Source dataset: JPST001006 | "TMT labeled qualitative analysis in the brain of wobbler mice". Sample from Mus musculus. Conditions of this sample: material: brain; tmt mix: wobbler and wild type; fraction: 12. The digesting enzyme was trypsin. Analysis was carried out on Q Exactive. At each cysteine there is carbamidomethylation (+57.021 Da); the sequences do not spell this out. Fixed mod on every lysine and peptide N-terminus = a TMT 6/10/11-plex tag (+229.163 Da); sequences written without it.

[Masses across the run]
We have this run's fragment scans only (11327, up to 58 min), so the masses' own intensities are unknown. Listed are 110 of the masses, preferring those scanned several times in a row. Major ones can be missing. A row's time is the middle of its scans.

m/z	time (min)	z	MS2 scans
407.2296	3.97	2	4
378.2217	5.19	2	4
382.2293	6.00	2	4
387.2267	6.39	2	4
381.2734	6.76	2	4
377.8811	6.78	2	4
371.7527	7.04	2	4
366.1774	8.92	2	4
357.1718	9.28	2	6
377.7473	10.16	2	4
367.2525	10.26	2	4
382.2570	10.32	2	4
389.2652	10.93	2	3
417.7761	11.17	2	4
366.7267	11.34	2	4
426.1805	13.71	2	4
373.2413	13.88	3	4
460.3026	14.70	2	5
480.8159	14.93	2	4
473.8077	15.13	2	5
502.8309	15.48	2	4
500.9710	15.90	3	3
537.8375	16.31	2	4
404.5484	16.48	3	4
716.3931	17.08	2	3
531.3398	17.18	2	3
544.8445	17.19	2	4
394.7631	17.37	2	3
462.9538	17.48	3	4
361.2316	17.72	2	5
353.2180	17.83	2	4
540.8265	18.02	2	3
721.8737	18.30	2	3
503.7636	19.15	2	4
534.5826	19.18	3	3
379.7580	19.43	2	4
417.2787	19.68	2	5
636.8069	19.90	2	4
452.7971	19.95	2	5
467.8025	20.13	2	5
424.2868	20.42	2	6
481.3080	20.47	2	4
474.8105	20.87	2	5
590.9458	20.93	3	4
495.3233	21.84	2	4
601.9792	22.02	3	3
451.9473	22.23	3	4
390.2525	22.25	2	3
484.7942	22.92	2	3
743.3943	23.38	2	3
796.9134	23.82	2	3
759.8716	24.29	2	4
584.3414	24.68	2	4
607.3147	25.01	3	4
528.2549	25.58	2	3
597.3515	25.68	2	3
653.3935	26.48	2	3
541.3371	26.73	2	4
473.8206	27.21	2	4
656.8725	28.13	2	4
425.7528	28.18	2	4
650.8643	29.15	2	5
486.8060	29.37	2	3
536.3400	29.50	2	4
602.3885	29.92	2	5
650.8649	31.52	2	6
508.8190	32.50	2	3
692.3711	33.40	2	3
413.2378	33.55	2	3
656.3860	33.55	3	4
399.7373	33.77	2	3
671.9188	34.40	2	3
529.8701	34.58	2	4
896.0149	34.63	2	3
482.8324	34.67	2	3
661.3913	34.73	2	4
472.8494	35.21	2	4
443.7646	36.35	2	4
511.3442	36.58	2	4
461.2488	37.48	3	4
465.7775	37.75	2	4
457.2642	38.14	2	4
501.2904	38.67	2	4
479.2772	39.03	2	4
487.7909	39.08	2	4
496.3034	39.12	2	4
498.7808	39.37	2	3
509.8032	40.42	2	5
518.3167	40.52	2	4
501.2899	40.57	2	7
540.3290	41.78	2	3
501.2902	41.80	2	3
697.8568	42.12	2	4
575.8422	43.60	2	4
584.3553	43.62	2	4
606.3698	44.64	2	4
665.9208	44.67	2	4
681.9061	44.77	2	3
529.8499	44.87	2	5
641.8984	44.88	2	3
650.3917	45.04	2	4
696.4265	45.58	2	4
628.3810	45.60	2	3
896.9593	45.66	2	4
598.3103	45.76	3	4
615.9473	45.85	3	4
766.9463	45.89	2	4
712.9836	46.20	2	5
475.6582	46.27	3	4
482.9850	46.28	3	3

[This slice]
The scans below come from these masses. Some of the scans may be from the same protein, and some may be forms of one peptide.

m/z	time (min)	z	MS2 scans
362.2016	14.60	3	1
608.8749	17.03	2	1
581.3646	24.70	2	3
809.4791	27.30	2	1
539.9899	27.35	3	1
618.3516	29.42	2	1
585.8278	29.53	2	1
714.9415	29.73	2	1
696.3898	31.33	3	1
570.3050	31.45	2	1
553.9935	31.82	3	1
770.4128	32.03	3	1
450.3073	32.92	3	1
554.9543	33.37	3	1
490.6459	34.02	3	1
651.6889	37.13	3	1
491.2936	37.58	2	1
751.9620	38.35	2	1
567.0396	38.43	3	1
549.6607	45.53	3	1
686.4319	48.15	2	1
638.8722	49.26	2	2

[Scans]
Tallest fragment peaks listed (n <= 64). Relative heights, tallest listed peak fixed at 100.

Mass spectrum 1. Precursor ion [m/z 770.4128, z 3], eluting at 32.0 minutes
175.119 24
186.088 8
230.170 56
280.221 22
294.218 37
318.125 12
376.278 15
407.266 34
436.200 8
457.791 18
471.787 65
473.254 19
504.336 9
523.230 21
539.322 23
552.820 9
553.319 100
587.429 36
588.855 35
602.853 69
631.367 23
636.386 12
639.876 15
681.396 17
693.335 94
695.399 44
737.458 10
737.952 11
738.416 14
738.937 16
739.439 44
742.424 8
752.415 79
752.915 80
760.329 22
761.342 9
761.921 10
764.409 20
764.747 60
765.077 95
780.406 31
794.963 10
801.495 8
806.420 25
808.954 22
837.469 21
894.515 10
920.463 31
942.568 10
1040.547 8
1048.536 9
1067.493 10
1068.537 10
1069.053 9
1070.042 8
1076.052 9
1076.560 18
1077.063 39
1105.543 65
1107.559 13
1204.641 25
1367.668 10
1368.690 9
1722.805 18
Top candidate: KPEEYVGQNIGLSTCR
Confidence in the match: very high, 99%
Other contenders: none close
Source protein: NmrA-like family domain-containing protein 1 (Nmral1, Q8K2T1)
Peak annotations: b5 2+ = 553.319 | precursor-NH3 3+ isotope = 765.077 | y6 = 693.335 | b9 2+ isotope = 752.915 | b9 2+ = 752.415 | b6 2+ = 602.853 | y10 = 1105.543 | b4 2+ = 471.787 | precursor-NH3 3+ = 764.747 | whole tag = 230.170 | b8 2+ = 695.399 | b1 2+ = 294.218 | b1 = 587.429 | b3 2+ = 407.266 | y8 = 920.463 | y7 = 806.420 | y1 = 175.119 | b7 2+ = 631.367 | b10 2+ = 808.954 | y4 = 523.230 | b11 2+ = 837.469 | precursor-H2O 3+ = 764.409 | y15 = 1722.805 | y2-NH3 = 318.125 | y12 = 1367.668 | b4 = 942.568 | GQ internal = 186.088 | y3 = 436.200

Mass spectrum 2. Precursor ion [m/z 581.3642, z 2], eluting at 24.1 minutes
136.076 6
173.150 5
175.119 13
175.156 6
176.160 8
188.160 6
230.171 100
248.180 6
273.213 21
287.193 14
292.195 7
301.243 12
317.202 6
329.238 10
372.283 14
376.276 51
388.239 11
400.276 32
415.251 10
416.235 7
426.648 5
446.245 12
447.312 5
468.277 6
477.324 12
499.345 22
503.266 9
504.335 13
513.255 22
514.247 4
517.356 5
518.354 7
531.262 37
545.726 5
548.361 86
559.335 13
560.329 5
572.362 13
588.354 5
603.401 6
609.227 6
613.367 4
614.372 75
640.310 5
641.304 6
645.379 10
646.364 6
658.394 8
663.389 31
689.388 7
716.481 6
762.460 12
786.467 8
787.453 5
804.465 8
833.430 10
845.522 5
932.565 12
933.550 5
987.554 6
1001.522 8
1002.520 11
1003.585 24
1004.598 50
Top candidate: GIVN[Deamidated]ATK
Confidence in the match: very high, 99%
Other contenders: none close
Source protein: NADH dehydrogenase [ubiquinone] 1 alpha subcomplex subunit 9, mitochondrial (Ndufa9, Q9DC69)
Peak annotations: whole tag = 230.171 | y3 = 548.361 | b4 = 614.372 | y1 = 376.276 | b2 = 400.276 | y4 = 663.389 | b3 = 499.345 | a2 = 372.283 | b1 = 287.193 | precursor-H2O 2+ = 572.362 | y5 = 762.460 | y2 = 477.324 | y4-H2O = 645.379 | y4-NH3 = 646.364

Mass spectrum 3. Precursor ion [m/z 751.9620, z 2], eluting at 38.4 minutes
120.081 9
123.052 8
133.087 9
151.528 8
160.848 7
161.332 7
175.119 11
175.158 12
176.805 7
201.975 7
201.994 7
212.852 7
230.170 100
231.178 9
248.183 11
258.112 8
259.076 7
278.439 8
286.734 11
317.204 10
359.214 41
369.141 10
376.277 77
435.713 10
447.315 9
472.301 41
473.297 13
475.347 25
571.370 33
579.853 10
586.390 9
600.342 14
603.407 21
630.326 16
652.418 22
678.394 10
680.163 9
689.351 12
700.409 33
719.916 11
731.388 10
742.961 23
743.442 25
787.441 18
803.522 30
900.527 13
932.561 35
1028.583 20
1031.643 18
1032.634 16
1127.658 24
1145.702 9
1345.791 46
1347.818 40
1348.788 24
Top candidate: ELVESLQVK
Confidence in the match: very high, 99%
Other contenders: none close
Source protein: Spermatogenesis-associated protein 2 (Spata2, Q8K004)
Peak annotations: whole tag = 230.170 | y1 = 376.277 | b2 = 472.301 | b1 = 359.214 | y6 = 932.561 | b3 = 571.370 | b4 = 700.409 | y5 = 803.522 | y2 = 475.347 | precursor-NH3 2+ = 743.442 | b8 = 1127.658 | precursor-H2O 2+ = 742.961 | y3 = 603.407 | b7 = 1028.583 | b5 = 787.441 | y7 = 1031.643 | b6 = 900.527

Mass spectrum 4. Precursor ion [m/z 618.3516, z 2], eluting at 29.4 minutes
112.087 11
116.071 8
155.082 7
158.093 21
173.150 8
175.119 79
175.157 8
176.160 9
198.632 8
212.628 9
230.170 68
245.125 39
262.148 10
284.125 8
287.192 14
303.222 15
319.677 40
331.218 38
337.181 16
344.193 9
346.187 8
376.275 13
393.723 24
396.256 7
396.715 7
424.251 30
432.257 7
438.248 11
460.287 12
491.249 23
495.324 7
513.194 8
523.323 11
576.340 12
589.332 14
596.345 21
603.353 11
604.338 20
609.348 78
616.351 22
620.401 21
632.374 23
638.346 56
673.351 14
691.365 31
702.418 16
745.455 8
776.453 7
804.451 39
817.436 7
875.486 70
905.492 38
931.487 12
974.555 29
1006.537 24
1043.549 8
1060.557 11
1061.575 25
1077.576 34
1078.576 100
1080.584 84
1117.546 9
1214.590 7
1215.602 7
Top candidate: TCISLAVSR
Confidence in the match: very high, 99%
Other contenders: none close
Source protein: AP-2 complex subunit alpha-1 (Ap2a1, P17426)
Peak annotations: y1 = 175.119 | precursor-H2O 2+ = 609.348 | b6 = 875.486 | whole tag = 230.170 | b5 = 804.451 | y2-NH3 = 245.125 | b1 = 331.218 | y8 = 905.492 | b4 = 691.365 | b7 = 974.555 | b2 = 491.249 | y6 = 632.374 | y1-NH3 = 158.093 | b3 = 604.338 | a1 = 303.222 | b4-H2O = 673.351 | a3 = 576.340 | imm(R-NH3) = 112.087 | y2 = 262.148 | y3-NH3 = 344.193 | y7 = 745.455 | y4 = 432.257 | a5 = 776.453

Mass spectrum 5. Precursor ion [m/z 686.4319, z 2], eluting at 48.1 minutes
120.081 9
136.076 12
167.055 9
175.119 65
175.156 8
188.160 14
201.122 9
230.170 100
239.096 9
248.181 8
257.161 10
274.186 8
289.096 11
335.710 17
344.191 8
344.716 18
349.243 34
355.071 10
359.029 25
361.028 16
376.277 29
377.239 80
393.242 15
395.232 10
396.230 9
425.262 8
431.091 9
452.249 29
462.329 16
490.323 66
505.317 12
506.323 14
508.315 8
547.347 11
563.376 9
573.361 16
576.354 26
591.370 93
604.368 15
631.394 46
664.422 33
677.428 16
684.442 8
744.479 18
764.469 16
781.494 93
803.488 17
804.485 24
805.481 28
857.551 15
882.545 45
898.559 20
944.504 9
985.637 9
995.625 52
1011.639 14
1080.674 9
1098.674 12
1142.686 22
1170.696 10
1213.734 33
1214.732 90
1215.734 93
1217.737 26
Top candidate: FLTPPLLSVR
Confidence in the match: very high, 99%
Other contenders: none close
Source protein: AP-2 complex subunit alpha-1 (Ap2a1, P17426)
Peak annotations: whole tag = 230.170 | b3 = 591.370 | y7 = 781.494 | b1 = 377.239 | b2 = 490.323 | y1 = 175.119 | y9 = 995.625 | y8 = 882.545 | a1 = 349.243 | b6 = 898.559 | precursor-H2O 2+ = 677.428 | y7-NH3 = 764.469 | b3-H2O = 573.361 | a2 = 462.329 | b7 = 1011.639 | b8 = 1098.674 | y2-NH3 = 257.161 | a3 = 563.376 | imm(F) = 120.081 | LS internal = 201.122 | b8-H2O = 1080.674 | PPLLS internal = 508.315 | y2 = 274.186 | y3-NH3 = 344.191 | y6 = 684.442

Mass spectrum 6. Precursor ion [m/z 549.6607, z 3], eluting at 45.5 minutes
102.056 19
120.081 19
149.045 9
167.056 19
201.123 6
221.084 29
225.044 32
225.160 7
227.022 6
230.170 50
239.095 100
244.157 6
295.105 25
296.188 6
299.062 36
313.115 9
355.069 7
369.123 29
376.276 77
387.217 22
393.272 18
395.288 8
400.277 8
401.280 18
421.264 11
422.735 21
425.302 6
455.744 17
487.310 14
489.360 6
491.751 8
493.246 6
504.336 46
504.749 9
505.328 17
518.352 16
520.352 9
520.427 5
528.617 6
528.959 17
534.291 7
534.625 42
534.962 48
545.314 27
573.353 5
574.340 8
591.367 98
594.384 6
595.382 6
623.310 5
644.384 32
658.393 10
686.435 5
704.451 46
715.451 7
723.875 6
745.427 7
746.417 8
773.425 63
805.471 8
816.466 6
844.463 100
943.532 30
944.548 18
Top candidate: VSEVEAVLSQK
Confidence in the match: very high, 99%
Other contenders: none close
Source protein: Citron Rho-interacting kinase (Cit, P49025)
Peak annotations: b6 = 844.463 | y3 = 591.367 | y1 = 376.276 | b5 = 773.425 | whole tag = 230.170 | y4 = 704.451 | y2 = 504.336 | b4 = 644.384 | b7 = 943.532 | b3 = 545.314 | imm(E) = 102.056 | y2-NH3 = 487.310 | y3-NH3 = 574.340 | a5 = 745.427 | a6 = 816.466 | y3 2+ = 296.188 | y2-NH3 2+ = 244.157 | LS internal = 201.123 | y3-H2O = 573.353 | y4-H2O = 686.435

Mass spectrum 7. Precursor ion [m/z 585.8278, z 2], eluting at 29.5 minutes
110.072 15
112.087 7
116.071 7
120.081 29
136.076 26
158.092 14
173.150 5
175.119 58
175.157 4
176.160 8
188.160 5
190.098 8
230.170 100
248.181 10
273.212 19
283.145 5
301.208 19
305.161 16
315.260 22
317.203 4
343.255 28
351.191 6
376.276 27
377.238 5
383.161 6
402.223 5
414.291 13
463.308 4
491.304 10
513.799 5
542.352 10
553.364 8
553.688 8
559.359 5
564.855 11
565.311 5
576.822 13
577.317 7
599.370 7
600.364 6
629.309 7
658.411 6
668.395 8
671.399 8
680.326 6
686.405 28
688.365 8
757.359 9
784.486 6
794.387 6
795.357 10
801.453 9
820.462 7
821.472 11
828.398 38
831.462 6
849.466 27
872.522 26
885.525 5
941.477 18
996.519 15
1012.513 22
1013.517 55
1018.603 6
Top candidate: IAQGSYFR
Confidence in the match: very high, 99%
Other contenders: none close
Source protein: Diacylglycerol kinase theta (Dgkq, Q6P5E8)
Peak annotations: whole tag = 230.170 | y1 = 175.119 | y7 = 828.398 | imm(F) = 120.081 | b1 = 343.255 | b5 = 686.405 | b6 = 849.466 | imm(Y) = 136.076 | a1 = 315.260 | y2-NH3 = 305.161 | b7 = 996.519 | y1-NH3 = 158.092 | b2 = 414.291 | precursor-H2O 2+ = 576.822 | a6 = 821.472 | b3 = 542.352 | y6 = 757.359 | b5-H2O = 668.395 | imm(R-NH3) = 112.087 | precursor-NH3 2+ = 577.317 | b4 = 599.370 | y5 = 629.309 | b6-H2O = 831.462 | a5 = 658.411

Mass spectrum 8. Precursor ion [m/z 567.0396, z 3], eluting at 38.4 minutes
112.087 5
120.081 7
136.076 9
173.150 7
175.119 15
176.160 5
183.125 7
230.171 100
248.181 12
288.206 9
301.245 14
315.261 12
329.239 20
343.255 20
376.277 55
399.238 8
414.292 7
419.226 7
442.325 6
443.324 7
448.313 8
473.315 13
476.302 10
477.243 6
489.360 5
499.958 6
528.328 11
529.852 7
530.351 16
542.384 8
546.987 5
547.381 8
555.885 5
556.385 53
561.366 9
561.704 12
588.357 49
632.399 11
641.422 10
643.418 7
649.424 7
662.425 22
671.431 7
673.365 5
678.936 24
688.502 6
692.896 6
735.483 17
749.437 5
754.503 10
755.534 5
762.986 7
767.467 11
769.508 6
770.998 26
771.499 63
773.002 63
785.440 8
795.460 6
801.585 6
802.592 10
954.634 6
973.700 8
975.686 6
Top candidate: IANLLKPDK
Confidence in the match: very high, 99%
Other contenders: none close
Source protein: Retinol-binding protein 1 (Rbp1, Q00915)
Peak annotations: whole tag = 230.171 | y1 = 376.277 | b6 2+ = 556.385 | y3 = 588.357 | y8 2+ = 678.936 | b8 2+ = 662.425 | b1 = 343.255 | y4 2+ = 473.315 | a1 = 315.261 | precursor-NH3 3+ isotope = 561.704 | b4 = 641.422 | b5 = 754.503 | precursor-NH3 3+ = 561.366 | b6-H2O 2+ = 547.381 | y7 2+ = 643.418 | y5 2+ = 529.852 | b2 = 414.292

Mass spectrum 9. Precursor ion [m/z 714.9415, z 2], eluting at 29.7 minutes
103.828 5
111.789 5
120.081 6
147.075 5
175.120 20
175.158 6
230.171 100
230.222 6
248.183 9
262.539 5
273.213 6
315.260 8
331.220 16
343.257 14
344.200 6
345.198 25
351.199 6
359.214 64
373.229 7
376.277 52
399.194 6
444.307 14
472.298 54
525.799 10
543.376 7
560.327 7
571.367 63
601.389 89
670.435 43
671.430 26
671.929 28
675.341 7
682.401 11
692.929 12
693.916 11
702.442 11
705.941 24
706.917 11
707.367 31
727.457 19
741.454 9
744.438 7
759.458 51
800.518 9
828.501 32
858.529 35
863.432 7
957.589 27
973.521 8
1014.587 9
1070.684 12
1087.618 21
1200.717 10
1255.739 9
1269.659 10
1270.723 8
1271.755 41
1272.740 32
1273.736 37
Top candidate: EIVVGTPQK
Confidence in the match: very high, 99%
Other contenders: none close
Source protein: Nuclear pore membrane glycoprotein 210 (Nup210, Q9QY81)
Peak annotations: whole tag = 230.171 | y3 = 601.389 | b1 = 359.214 | b3 = 571.367 | b2 = 472.298 | y1 = 376.277 | y5 = 759.458 | b4 = 670.435 | y6 = 858.529 | b6 = 828.501 | y7 = 957.589 | precursor-H2O 2+ = 705.941 | b5 = 727.457 | a1 = 331.220 | a2 = 444.307 | y8 = 1070.684 | y4 = 702.442 | y5-H2O = 741.454 | a3 = 543.376

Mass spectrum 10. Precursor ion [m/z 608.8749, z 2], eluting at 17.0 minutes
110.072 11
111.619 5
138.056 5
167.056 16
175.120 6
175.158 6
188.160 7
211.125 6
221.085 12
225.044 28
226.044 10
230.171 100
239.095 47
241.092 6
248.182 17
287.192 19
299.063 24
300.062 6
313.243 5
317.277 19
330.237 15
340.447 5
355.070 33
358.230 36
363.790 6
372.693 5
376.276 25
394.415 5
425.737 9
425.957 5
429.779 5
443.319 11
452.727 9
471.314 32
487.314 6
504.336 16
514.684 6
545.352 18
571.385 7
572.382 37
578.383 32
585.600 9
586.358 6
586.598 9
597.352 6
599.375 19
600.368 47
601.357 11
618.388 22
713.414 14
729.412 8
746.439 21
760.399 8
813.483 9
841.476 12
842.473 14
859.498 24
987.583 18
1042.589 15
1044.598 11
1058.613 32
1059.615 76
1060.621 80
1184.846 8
Top candidate: GALQNQK
Confidence in the match: very high, 99%
Other contenders: none close
Source protein: Glutamate receptor ionotropic, NMDA 1 (Grin1, P35438)
Peak annotations: whole tag = 230.171 | precursor-NH3 2+ = 600.368 | b2 = 358.230 | b3 = 471.314 | y1 = 376.276 | y4 = 746.439 | b4 = 599.375 | b1 = 287.192 | y2 = 504.336 | a2 = 330.237 | b5 = 713.414 | b6 = 841.476 | a3 = 443.319 | y3-NH3 = 601.357 | a6 = 813.483 | y4-NH3 = 729.412 | y2-NH3 = 487.314

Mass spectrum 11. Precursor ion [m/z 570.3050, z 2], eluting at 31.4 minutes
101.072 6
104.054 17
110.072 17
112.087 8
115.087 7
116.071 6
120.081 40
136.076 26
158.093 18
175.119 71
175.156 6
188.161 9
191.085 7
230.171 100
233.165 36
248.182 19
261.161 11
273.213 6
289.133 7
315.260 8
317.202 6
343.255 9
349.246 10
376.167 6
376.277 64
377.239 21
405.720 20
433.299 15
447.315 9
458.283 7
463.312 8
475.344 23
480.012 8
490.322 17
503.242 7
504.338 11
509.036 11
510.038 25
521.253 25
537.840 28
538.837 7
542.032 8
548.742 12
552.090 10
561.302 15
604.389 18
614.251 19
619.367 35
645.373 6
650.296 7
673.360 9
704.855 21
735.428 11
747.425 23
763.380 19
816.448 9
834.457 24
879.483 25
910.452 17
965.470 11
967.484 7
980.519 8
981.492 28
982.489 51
Top candidate: FLEQSMR
Confidence in the match: very high, 99%
Other contenders: none close
Source protein: Rho guanine nucleotide exchange factor 17 (Arhgef17, Q80U35)
Peak annotations: whole tag = 230.171 | y1 = 175.119 | imm(F) = 120.081 | b3 = 619.367 | y4 = 521.253 | b5 = 834.457 | b4 = 747.425 | b1 = 377.239 | y6 = 763.380 | y1-NH3 = 158.093 | b2 = 490.322 | imm(M) = 104.054 | precursor-H2O 2+ = 561.302 | a1 = 349.246 | b5-H2O = 816.448 | imm(R-NH3) = 112.087 | y5 = 650.296 | y2-NH3 = 289.133 | y4-H2O = 503.242 | imm(Q) = 101.072 | y3-NH3 = 376.167

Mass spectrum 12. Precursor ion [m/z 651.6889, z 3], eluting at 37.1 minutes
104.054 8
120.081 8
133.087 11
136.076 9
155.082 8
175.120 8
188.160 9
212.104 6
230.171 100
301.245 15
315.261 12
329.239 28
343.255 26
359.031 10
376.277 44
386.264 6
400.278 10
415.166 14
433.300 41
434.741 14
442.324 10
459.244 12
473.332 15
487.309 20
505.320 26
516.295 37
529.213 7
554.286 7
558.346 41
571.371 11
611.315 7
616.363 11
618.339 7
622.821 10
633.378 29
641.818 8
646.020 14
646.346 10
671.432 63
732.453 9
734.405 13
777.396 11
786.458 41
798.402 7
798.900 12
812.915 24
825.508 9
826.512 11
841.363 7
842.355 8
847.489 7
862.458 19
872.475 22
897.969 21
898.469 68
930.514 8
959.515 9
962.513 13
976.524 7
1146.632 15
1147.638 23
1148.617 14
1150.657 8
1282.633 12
Top candidate: VASALPGMENVQEK + a sodium ion in place of a proton (+21.982 Da) (site open)
Confidence in the match: high, 90%
Other contenders: none close
Source protein: Ras-related protein Rab-6B (Rab6b, P61294)
Peak annotations: whole tag = 230.171 | b5 = 671.432 | y1 = 376.277 | b4 = 558.346 | y3 = 633.378 | b1 = 329.239 | y2 = 505.320 | y13 2+ = 812.915 | b3 = 487.309 | a1 = 301.245 | precursor-NH3 3+ = 646.020 | y9 = 1282.633 | y12 2+ = 777.396 | b2 = 400.278 | y4 = 732.453 | b7 = 825.508 | imm(M) = 104.054 | y9 2+ = 641.818

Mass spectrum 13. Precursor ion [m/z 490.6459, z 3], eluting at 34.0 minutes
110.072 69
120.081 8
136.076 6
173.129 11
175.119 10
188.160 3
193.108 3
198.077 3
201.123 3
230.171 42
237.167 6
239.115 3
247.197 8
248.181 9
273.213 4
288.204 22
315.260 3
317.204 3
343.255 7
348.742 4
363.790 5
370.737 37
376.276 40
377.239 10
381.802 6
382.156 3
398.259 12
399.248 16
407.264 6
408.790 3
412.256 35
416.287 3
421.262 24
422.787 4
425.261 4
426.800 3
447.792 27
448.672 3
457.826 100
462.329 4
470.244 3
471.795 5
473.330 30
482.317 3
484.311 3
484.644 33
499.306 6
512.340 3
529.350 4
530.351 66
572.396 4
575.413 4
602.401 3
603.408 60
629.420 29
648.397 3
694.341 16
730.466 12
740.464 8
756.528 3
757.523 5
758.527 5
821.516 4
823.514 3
Top candidate: FIIHTVGPK
Confidence in the match: very high, 99%
Other contenders: none close
Source protein: Ganglioside-induced differentiation-associated protein 2 (Gdap2, Q9DBL2)
Peak annotations: imm(H) = 110.072 | y3 = 530.351 | b3 = 603.408 | whole tag = 230.171 | y1 = 376.276 | b4 2+ = 370.737 | b5-H2O 2+ = 412.256 | precursor-H2O 3+ = 484.644 | y2 = 473.330 | y4 = 629.420 | b5 2+ = 421.262 | y5 = 730.466 | TV-CO internal = 173.129 | b1 = 377.239 | b4 = 740.464 | imm(F) = 120.081 | y2 2+ = 237.167 | b7 2+ = 499.306 | a3 = 575.413 | y6-H2O 2+ = 425.261 | a2 = 462.329 | y3-H2O = 512.340 | TV internal = 201.123 | HT internal = 239.115

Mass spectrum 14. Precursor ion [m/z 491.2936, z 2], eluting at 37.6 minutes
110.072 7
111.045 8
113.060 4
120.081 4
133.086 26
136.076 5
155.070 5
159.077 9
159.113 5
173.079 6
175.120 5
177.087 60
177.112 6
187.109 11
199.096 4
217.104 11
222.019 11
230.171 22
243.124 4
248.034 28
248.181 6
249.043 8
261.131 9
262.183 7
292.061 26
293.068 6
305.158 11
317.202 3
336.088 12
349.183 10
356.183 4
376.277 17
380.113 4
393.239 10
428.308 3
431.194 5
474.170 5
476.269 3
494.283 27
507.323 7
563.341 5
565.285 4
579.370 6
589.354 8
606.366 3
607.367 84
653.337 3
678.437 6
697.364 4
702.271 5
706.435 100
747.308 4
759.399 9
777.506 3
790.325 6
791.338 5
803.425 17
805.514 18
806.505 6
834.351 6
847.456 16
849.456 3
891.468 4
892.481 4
Top candidate: YTIVVSA
Confidence in the match: high, 90%
Other contenders: none close
Source protein: ATP synthase F(1) complex subunit alpha, mitochondrial (Atp5f1a, Q03265)
Peak annotations: b4 = 706.435 | b3 = 607.367 | y2 = 177.087 | b2 = 494.283 | whole tag = 230.171 | VS internal = 187.109 | b1 = 393.239 | y2-H2O = 159.077 | y6 = 589.354 | a4 = 678.437 | a3 = 579.370 | imm(Y) = 136.076 | VS-CO internal = 159.113 | b2-H2O = 476.269

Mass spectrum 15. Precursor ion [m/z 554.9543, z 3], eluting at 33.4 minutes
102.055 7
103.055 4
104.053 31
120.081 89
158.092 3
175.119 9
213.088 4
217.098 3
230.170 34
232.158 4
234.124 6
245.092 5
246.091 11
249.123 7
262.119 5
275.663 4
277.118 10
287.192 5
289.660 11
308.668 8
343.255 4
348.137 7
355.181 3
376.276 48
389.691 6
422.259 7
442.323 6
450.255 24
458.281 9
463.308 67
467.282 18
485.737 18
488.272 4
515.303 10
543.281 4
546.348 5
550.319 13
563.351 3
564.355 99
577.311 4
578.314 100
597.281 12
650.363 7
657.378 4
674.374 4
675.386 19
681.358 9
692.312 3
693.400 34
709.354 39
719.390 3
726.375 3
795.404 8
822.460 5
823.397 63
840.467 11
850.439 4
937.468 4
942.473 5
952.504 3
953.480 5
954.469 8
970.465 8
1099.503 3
Top candidate: GYQMNFETSK
Confidence in the match: very high, 99%
Other contenders: none close
Source protein: Non-selective voltage-gated ion channel VDAC1 (Vdac1, Q60932)
Peak annotations: b3 = 578.314 | y3 = 564.355 | imm(F) = 120.081 | y2 = 463.308 | b5 = 823.397 | y1 = 376.276 | b4 = 709.354 | y4 = 693.400 | whole tag = 230.170 | imm(M) = 104.053 | b2 = 450.255 | y4-H2O = 675.386 | a3 = 550.319 | y5 = 840.467 | MN internal = 246.091 | FE internal = 277.118 | a4 = 681.358 | b6 = 970.465 | a5 = 795.404 | FE-CO internal = 249.123 | imm(E) = 102.055 | a2 = 422.259 | NF-CO internal = 234.124 | b1 = 287.192 | y5-H2O = 822.460 | a6 = 942.473 | y3-H2O = 546.348 | NF internal = 262.119 | y2 2+ = 232.158 | y7 2+ = 543.281 | b7 = 1099.503

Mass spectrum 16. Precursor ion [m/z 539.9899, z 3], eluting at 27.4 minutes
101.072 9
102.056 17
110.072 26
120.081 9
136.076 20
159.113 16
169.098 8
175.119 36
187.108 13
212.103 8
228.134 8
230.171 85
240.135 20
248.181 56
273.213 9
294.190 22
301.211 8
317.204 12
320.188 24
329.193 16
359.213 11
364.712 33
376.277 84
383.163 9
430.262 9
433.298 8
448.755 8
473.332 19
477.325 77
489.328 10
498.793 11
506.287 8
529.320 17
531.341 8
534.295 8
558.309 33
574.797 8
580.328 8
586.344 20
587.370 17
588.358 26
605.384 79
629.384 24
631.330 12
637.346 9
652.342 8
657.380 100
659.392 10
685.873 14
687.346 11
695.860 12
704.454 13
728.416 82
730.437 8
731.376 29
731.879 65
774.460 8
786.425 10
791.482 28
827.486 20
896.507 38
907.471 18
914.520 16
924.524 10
Top candidate: SGPSVAVSVQTK
Confidence in the match: very high, 99%
Other contenders: none close
Source protein: WW domain-binding protein 11 (Wbp11, Q923D5)
Peak annotations: b5 = 657.380 | whole tag = 230.171 | y1 = 376.277 | b6 = 728.416 | y3 = 605.384 | y2 = 477.325 | b8-H2O = 896.507 | b4 = 558.309 | y5 = 791.482 | y3-NH3 = 588.358 | a5 = 629.384 | y3-H2O 2+ = 294.190 | b7 = 827.486 | y3-H2O = 587.370 | SV-CO internal = 159.113 | b8 = 914.520 | y4 = 704.454 | SV internal = 187.108 | b1 = 317.204 | imm(Q) = 101.072 | SV-H2O internal = 169.098 | VQ internal = 228.134 | y5-NH3 = 774.460

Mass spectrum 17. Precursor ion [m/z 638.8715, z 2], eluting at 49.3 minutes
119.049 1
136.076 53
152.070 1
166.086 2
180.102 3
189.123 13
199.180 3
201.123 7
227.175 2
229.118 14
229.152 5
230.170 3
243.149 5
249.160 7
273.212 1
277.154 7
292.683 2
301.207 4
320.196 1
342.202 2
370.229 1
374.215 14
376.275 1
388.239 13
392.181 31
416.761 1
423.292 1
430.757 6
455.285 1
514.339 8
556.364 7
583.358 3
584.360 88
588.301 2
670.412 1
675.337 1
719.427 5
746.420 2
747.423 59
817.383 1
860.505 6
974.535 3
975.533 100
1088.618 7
Top candidate: ASPVYLDILG
Confidence in the match: very high, 99%
Other contenders: none close
Source protein: BDNF/NT-3 growth factors receptor (Ntrk2, P15209)
Peak annotations: b7 = 975.533 | b4 = 584.360 | b5 = 747.423 | imm(Y) = 136.076 | YLD internal = 392.181 | LD internal = 229.118 | b2 = 388.239 | y2 = 189.123 | a4 = 556.364 | b8 = 1088.618 | YL-CO internal = 249.160 | YL internal = 277.154 | LD-CO internal = 201.123 | b6 = 860.505 | a5 = 719.427 | b1 = 301.207 | whole tag = 230.170 | IL-CO internal = 199.180 | IL internal = 227.175 | PVYLD internal = 588.301 | LDI internal = 342.202 | a1 = 273.212 | LDIL internal = 455.285 | b2-H2O = 370.229

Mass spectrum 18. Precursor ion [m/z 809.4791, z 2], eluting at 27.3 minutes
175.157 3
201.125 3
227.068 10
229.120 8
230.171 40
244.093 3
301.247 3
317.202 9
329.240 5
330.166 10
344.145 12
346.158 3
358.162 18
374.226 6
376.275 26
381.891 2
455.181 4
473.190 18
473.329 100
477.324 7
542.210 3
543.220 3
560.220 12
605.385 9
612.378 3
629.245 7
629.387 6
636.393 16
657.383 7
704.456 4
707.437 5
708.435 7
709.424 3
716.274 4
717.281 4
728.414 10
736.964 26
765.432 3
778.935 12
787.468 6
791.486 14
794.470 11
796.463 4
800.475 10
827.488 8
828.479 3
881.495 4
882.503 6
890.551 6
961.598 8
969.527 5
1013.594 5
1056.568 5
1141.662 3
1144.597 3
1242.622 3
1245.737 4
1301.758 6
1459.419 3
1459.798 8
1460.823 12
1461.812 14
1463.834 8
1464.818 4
Same neutral mass as scan 16, in a different charge state and at about the same time. Recurring here: scan 16's b5, b6, b7, y1, y2, y3, y4 and y5.
Top candidate: SGPSVAVSVQTK
Confidence in the match: very high, 99%
Other contenders: none close
Source protein: WW domain-binding protein 11 (Wbp11, Q923D5)
Peak annotations: whole tag = 230.171 | y1 = 376.275 | y5 = 791.486 | precursor-H2O 2+ = 800.475 | b6 = 728.414 | b1 = 317.202 | y3 = 605.385 | y7 = 961.598 | b7 = 827.488 | y2 = 477.324 | b5 = 657.383 | b2 = 374.226 | y6 = 890.551 | y11 = 1301.758 | a5 = 629.387 | b9 = 1013.594 | y4 = 704.456 | b10 = 1141.662

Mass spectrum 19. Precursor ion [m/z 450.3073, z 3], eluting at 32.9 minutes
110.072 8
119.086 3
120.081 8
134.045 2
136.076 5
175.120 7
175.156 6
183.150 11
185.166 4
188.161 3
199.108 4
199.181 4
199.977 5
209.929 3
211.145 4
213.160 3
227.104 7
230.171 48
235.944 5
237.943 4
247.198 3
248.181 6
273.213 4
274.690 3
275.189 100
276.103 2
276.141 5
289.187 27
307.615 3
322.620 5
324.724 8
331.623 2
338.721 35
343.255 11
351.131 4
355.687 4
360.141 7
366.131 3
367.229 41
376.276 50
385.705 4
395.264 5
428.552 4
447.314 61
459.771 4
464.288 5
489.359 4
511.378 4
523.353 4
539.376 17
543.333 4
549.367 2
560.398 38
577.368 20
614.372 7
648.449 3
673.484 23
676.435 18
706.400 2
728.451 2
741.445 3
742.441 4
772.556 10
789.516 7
Top candidate: HPIVLLAK
Confidence in the match: very high, 99%
Other contenders: none close
Source protein: Chitobiosyldiphosphodolichol beta-mannosyltransferase (Alg1, Q921Q3)
Peak annotations: y2 = 447.314 | y1 = 376.276 | whole tag = 230.171 | b1 = 367.229 | y3 = 560.398 | b4 2+ = 338.721 | b3 2+ = 289.187 | y4 = 673.484 | b3 = 577.368 | b4 = 676.435 | PI-CO internal = 183.150 | y5 = 772.556 | imm(H) = 110.072 | b5 = 789.516 | b5 2+ = 395.264 | b2 = 464.288 | IV-CO internal = 185.166 | PI internal = 211.145 | IV internal = 213.160 | a3 = 549.367

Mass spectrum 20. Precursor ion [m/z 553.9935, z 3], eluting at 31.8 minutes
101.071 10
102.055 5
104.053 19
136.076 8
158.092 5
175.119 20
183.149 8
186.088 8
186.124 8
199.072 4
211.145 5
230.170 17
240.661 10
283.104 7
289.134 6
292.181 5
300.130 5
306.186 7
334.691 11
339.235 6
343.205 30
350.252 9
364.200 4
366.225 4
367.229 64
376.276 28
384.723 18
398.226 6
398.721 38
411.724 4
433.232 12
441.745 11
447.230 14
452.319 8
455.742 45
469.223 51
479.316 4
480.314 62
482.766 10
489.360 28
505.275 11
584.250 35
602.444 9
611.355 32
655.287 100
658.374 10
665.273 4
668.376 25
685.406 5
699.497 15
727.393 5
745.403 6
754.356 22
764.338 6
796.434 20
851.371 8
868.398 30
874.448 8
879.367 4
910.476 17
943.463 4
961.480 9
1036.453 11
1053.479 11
Top candidate: VAGGSGSESPLLK
Confidence in the match: high, 90%
Other contenders: none close
Source protein: Phosphatidylserine synthase 2 (Ptdss2, Q9Z1X2)
Peak annotations: y2 = 489.360 | y1 = 376.276 | whole tag = 230.170 | y4 = 699.497 | b6 = 658.374 | y3 = 602.444 | y4 2+ = 350.252 | b9 = 961.480 | b8 = 874.448 | b7 = 745.403 | b7-H2O = 727.393 | imm(E) = 102.055 | b9-H2O = 943.463

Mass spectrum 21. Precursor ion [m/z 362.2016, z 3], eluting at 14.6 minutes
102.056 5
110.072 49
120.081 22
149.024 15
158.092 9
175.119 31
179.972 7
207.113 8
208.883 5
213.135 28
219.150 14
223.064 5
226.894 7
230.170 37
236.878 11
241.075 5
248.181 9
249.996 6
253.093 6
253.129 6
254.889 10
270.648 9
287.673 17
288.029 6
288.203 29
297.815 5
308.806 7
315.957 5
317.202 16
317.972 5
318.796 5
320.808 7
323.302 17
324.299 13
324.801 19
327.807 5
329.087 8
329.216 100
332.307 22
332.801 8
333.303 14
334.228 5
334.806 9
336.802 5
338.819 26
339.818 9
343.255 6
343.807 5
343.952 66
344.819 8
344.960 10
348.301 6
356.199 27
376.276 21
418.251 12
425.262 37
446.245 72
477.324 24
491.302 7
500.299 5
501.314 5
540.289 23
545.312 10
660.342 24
Top candidate: SEVDHLR
Confidence in the match: very high, 99%
Other contenders: none close
Source protein: Citron Rho-interacting kinase (Cit, P49025)
Peak annotations: b2 = 446.245 | imm(H) = 110.072 | whole tag = 230.170 | y3 = 425.262 | y1 = 175.119 | y2 = 288.203 | y3 2+ = 213.135 | precursor-H2O 3+ = 356.199 | b4 = 660.342 | y4 = 540.289 | b1 = 317.202 | a2 = 418.251 | b3 = 545.312 | y4 2+ = 270.648 | y1-NH3 = 158.092 | imm(E) = 102.056

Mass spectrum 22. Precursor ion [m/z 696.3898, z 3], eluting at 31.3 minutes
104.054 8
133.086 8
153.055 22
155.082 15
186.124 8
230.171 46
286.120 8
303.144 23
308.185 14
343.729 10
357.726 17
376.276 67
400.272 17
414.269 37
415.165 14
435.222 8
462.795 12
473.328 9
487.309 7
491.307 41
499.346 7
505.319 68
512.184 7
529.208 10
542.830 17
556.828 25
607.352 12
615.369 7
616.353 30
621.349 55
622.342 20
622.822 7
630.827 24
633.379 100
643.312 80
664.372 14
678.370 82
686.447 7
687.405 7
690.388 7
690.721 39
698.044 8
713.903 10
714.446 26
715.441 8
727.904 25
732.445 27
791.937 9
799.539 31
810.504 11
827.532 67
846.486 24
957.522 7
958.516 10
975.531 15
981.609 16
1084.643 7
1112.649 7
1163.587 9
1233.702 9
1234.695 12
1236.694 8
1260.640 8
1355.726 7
Compared with scan 12, this peptide measures about 134.10 Da heavier. Shared peaks include that scan's y1, y2, y3 and y4.
Top candidate: RVASALPGMENVQEK
Confidence in the match: very high, 99%
Other contenders: none close
Source protein: Ras-related protein Rab-6B (Rab6b, P61294)
Peak annotations: y3 = 633.379 | b11 2+ = 678.370 | y2 = 505.319 | b6 = 827.532 | y1 = 376.276 | b10 2+ = 621.349 | whole tag = 230.171 | b8 2+ = 491.307 | precursor-NH3 3+ = 690.721 | b6 2+ = 414.269 | a6 = 799.539 | y3-NH3 = 616.353 | y4 = 732.445 | b5 = 714.446 | b12 2+ = 727.904 | b9 2+ = 556.828 | y5 = 846.486 | y9 2+ = 630.827 | b5 2+ = 357.726 | b8 = 981.609 | y6 = 975.531 | PG internal = 155.082 | PGME internal = 415.165 | y3-H2O 2+ = 308.185 | b7 2+ = 462.795 | b6-NH3 = 810.504 | PGMEN internal = 529.208 | y8 = 1163.587 | b13 2+ = 791.937 | y9 = 1260.640 | PGM internal = 286.120 | imm(M) = 104.054 | b9 = 1112.649 | y3-H2O = 615.369 | y6-H2O = 957.522 | precursor-H2O 3+ = 690.388 | b11 = 1355.726 | y2-H2O = 487.309 | a5 = 686.447

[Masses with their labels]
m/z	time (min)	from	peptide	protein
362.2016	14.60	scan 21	SEVDHLR	Cit
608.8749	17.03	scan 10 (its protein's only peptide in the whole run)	GALQNQK	Grin1 (rests on one peptide)
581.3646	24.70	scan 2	GIVN[Deamidated]ATK	Ndufa9
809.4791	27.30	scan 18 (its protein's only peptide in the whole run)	SGPSVAVSVQTK	Wbp11 (rests on one peptide)
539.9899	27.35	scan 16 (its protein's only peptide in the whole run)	SGPSVAVSVQTK	Wbp11 (rests on one peptide)
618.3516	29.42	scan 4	TCISLAVSR	Ap2a1
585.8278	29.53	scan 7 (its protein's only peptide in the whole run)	IAQGSYFR	Dgkq (rests on one peptide)
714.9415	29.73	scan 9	EIVVGTPQK	Nup210
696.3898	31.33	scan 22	RVASALPGMENVQEK	Rab6b
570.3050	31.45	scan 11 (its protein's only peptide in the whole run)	FLEQSMR	Arhgef17 (rests on one peptide)
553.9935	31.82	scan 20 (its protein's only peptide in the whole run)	VAGGSGSESPLLK	Ptdss2 (rests on one peptide)
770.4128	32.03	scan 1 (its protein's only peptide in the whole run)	KPEEYVGQNIGLSTCR	Nmral1 (rests on one peptide)
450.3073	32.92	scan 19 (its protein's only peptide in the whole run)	HPIVLLAK	Alg1 (rests on one peptide)
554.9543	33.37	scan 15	GYQMNFETSK	Vdac1
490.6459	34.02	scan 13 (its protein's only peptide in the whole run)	FIIHTVGPK	Gdap2 (rests on one peptide)
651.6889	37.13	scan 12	VASALPGMENVQEK plus a sodium ion in place of a proton (+21.982 Da), site not determined	Rab6b
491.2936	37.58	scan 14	YTIVVSA	Atp5f1a
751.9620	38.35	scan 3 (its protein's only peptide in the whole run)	ELVESLQVK	Spata2 (rests on one peptide)
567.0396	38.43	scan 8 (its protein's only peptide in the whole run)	IANLLKPDK	Rbp1 (rests on one peptide)
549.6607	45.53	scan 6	VSEVEAVLSQK	Cit
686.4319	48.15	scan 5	FLTPPLLSVR	Ap2a1
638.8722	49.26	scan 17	ASPVYLDILG	Ntrk2

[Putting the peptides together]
- Scans 4 and 5: 2 peptides of AP-2 complex subunit alpha-1 (Ap2a1, P17426). These scans cover residues 224-232 and 834-843 of its 977 residues.
- Scans 6 and 21: 2 peptides of Citron Rho-interacting kinase (Cit, P49025). These scans cover residues 478-488 and 1030-1036 of its 2055 residues.
- Scans 12 and 22: 2 peptides of Ras-related protein Rab-6B (Rab6b, P61294). These scans cover residues 169-183 of its 208 residues.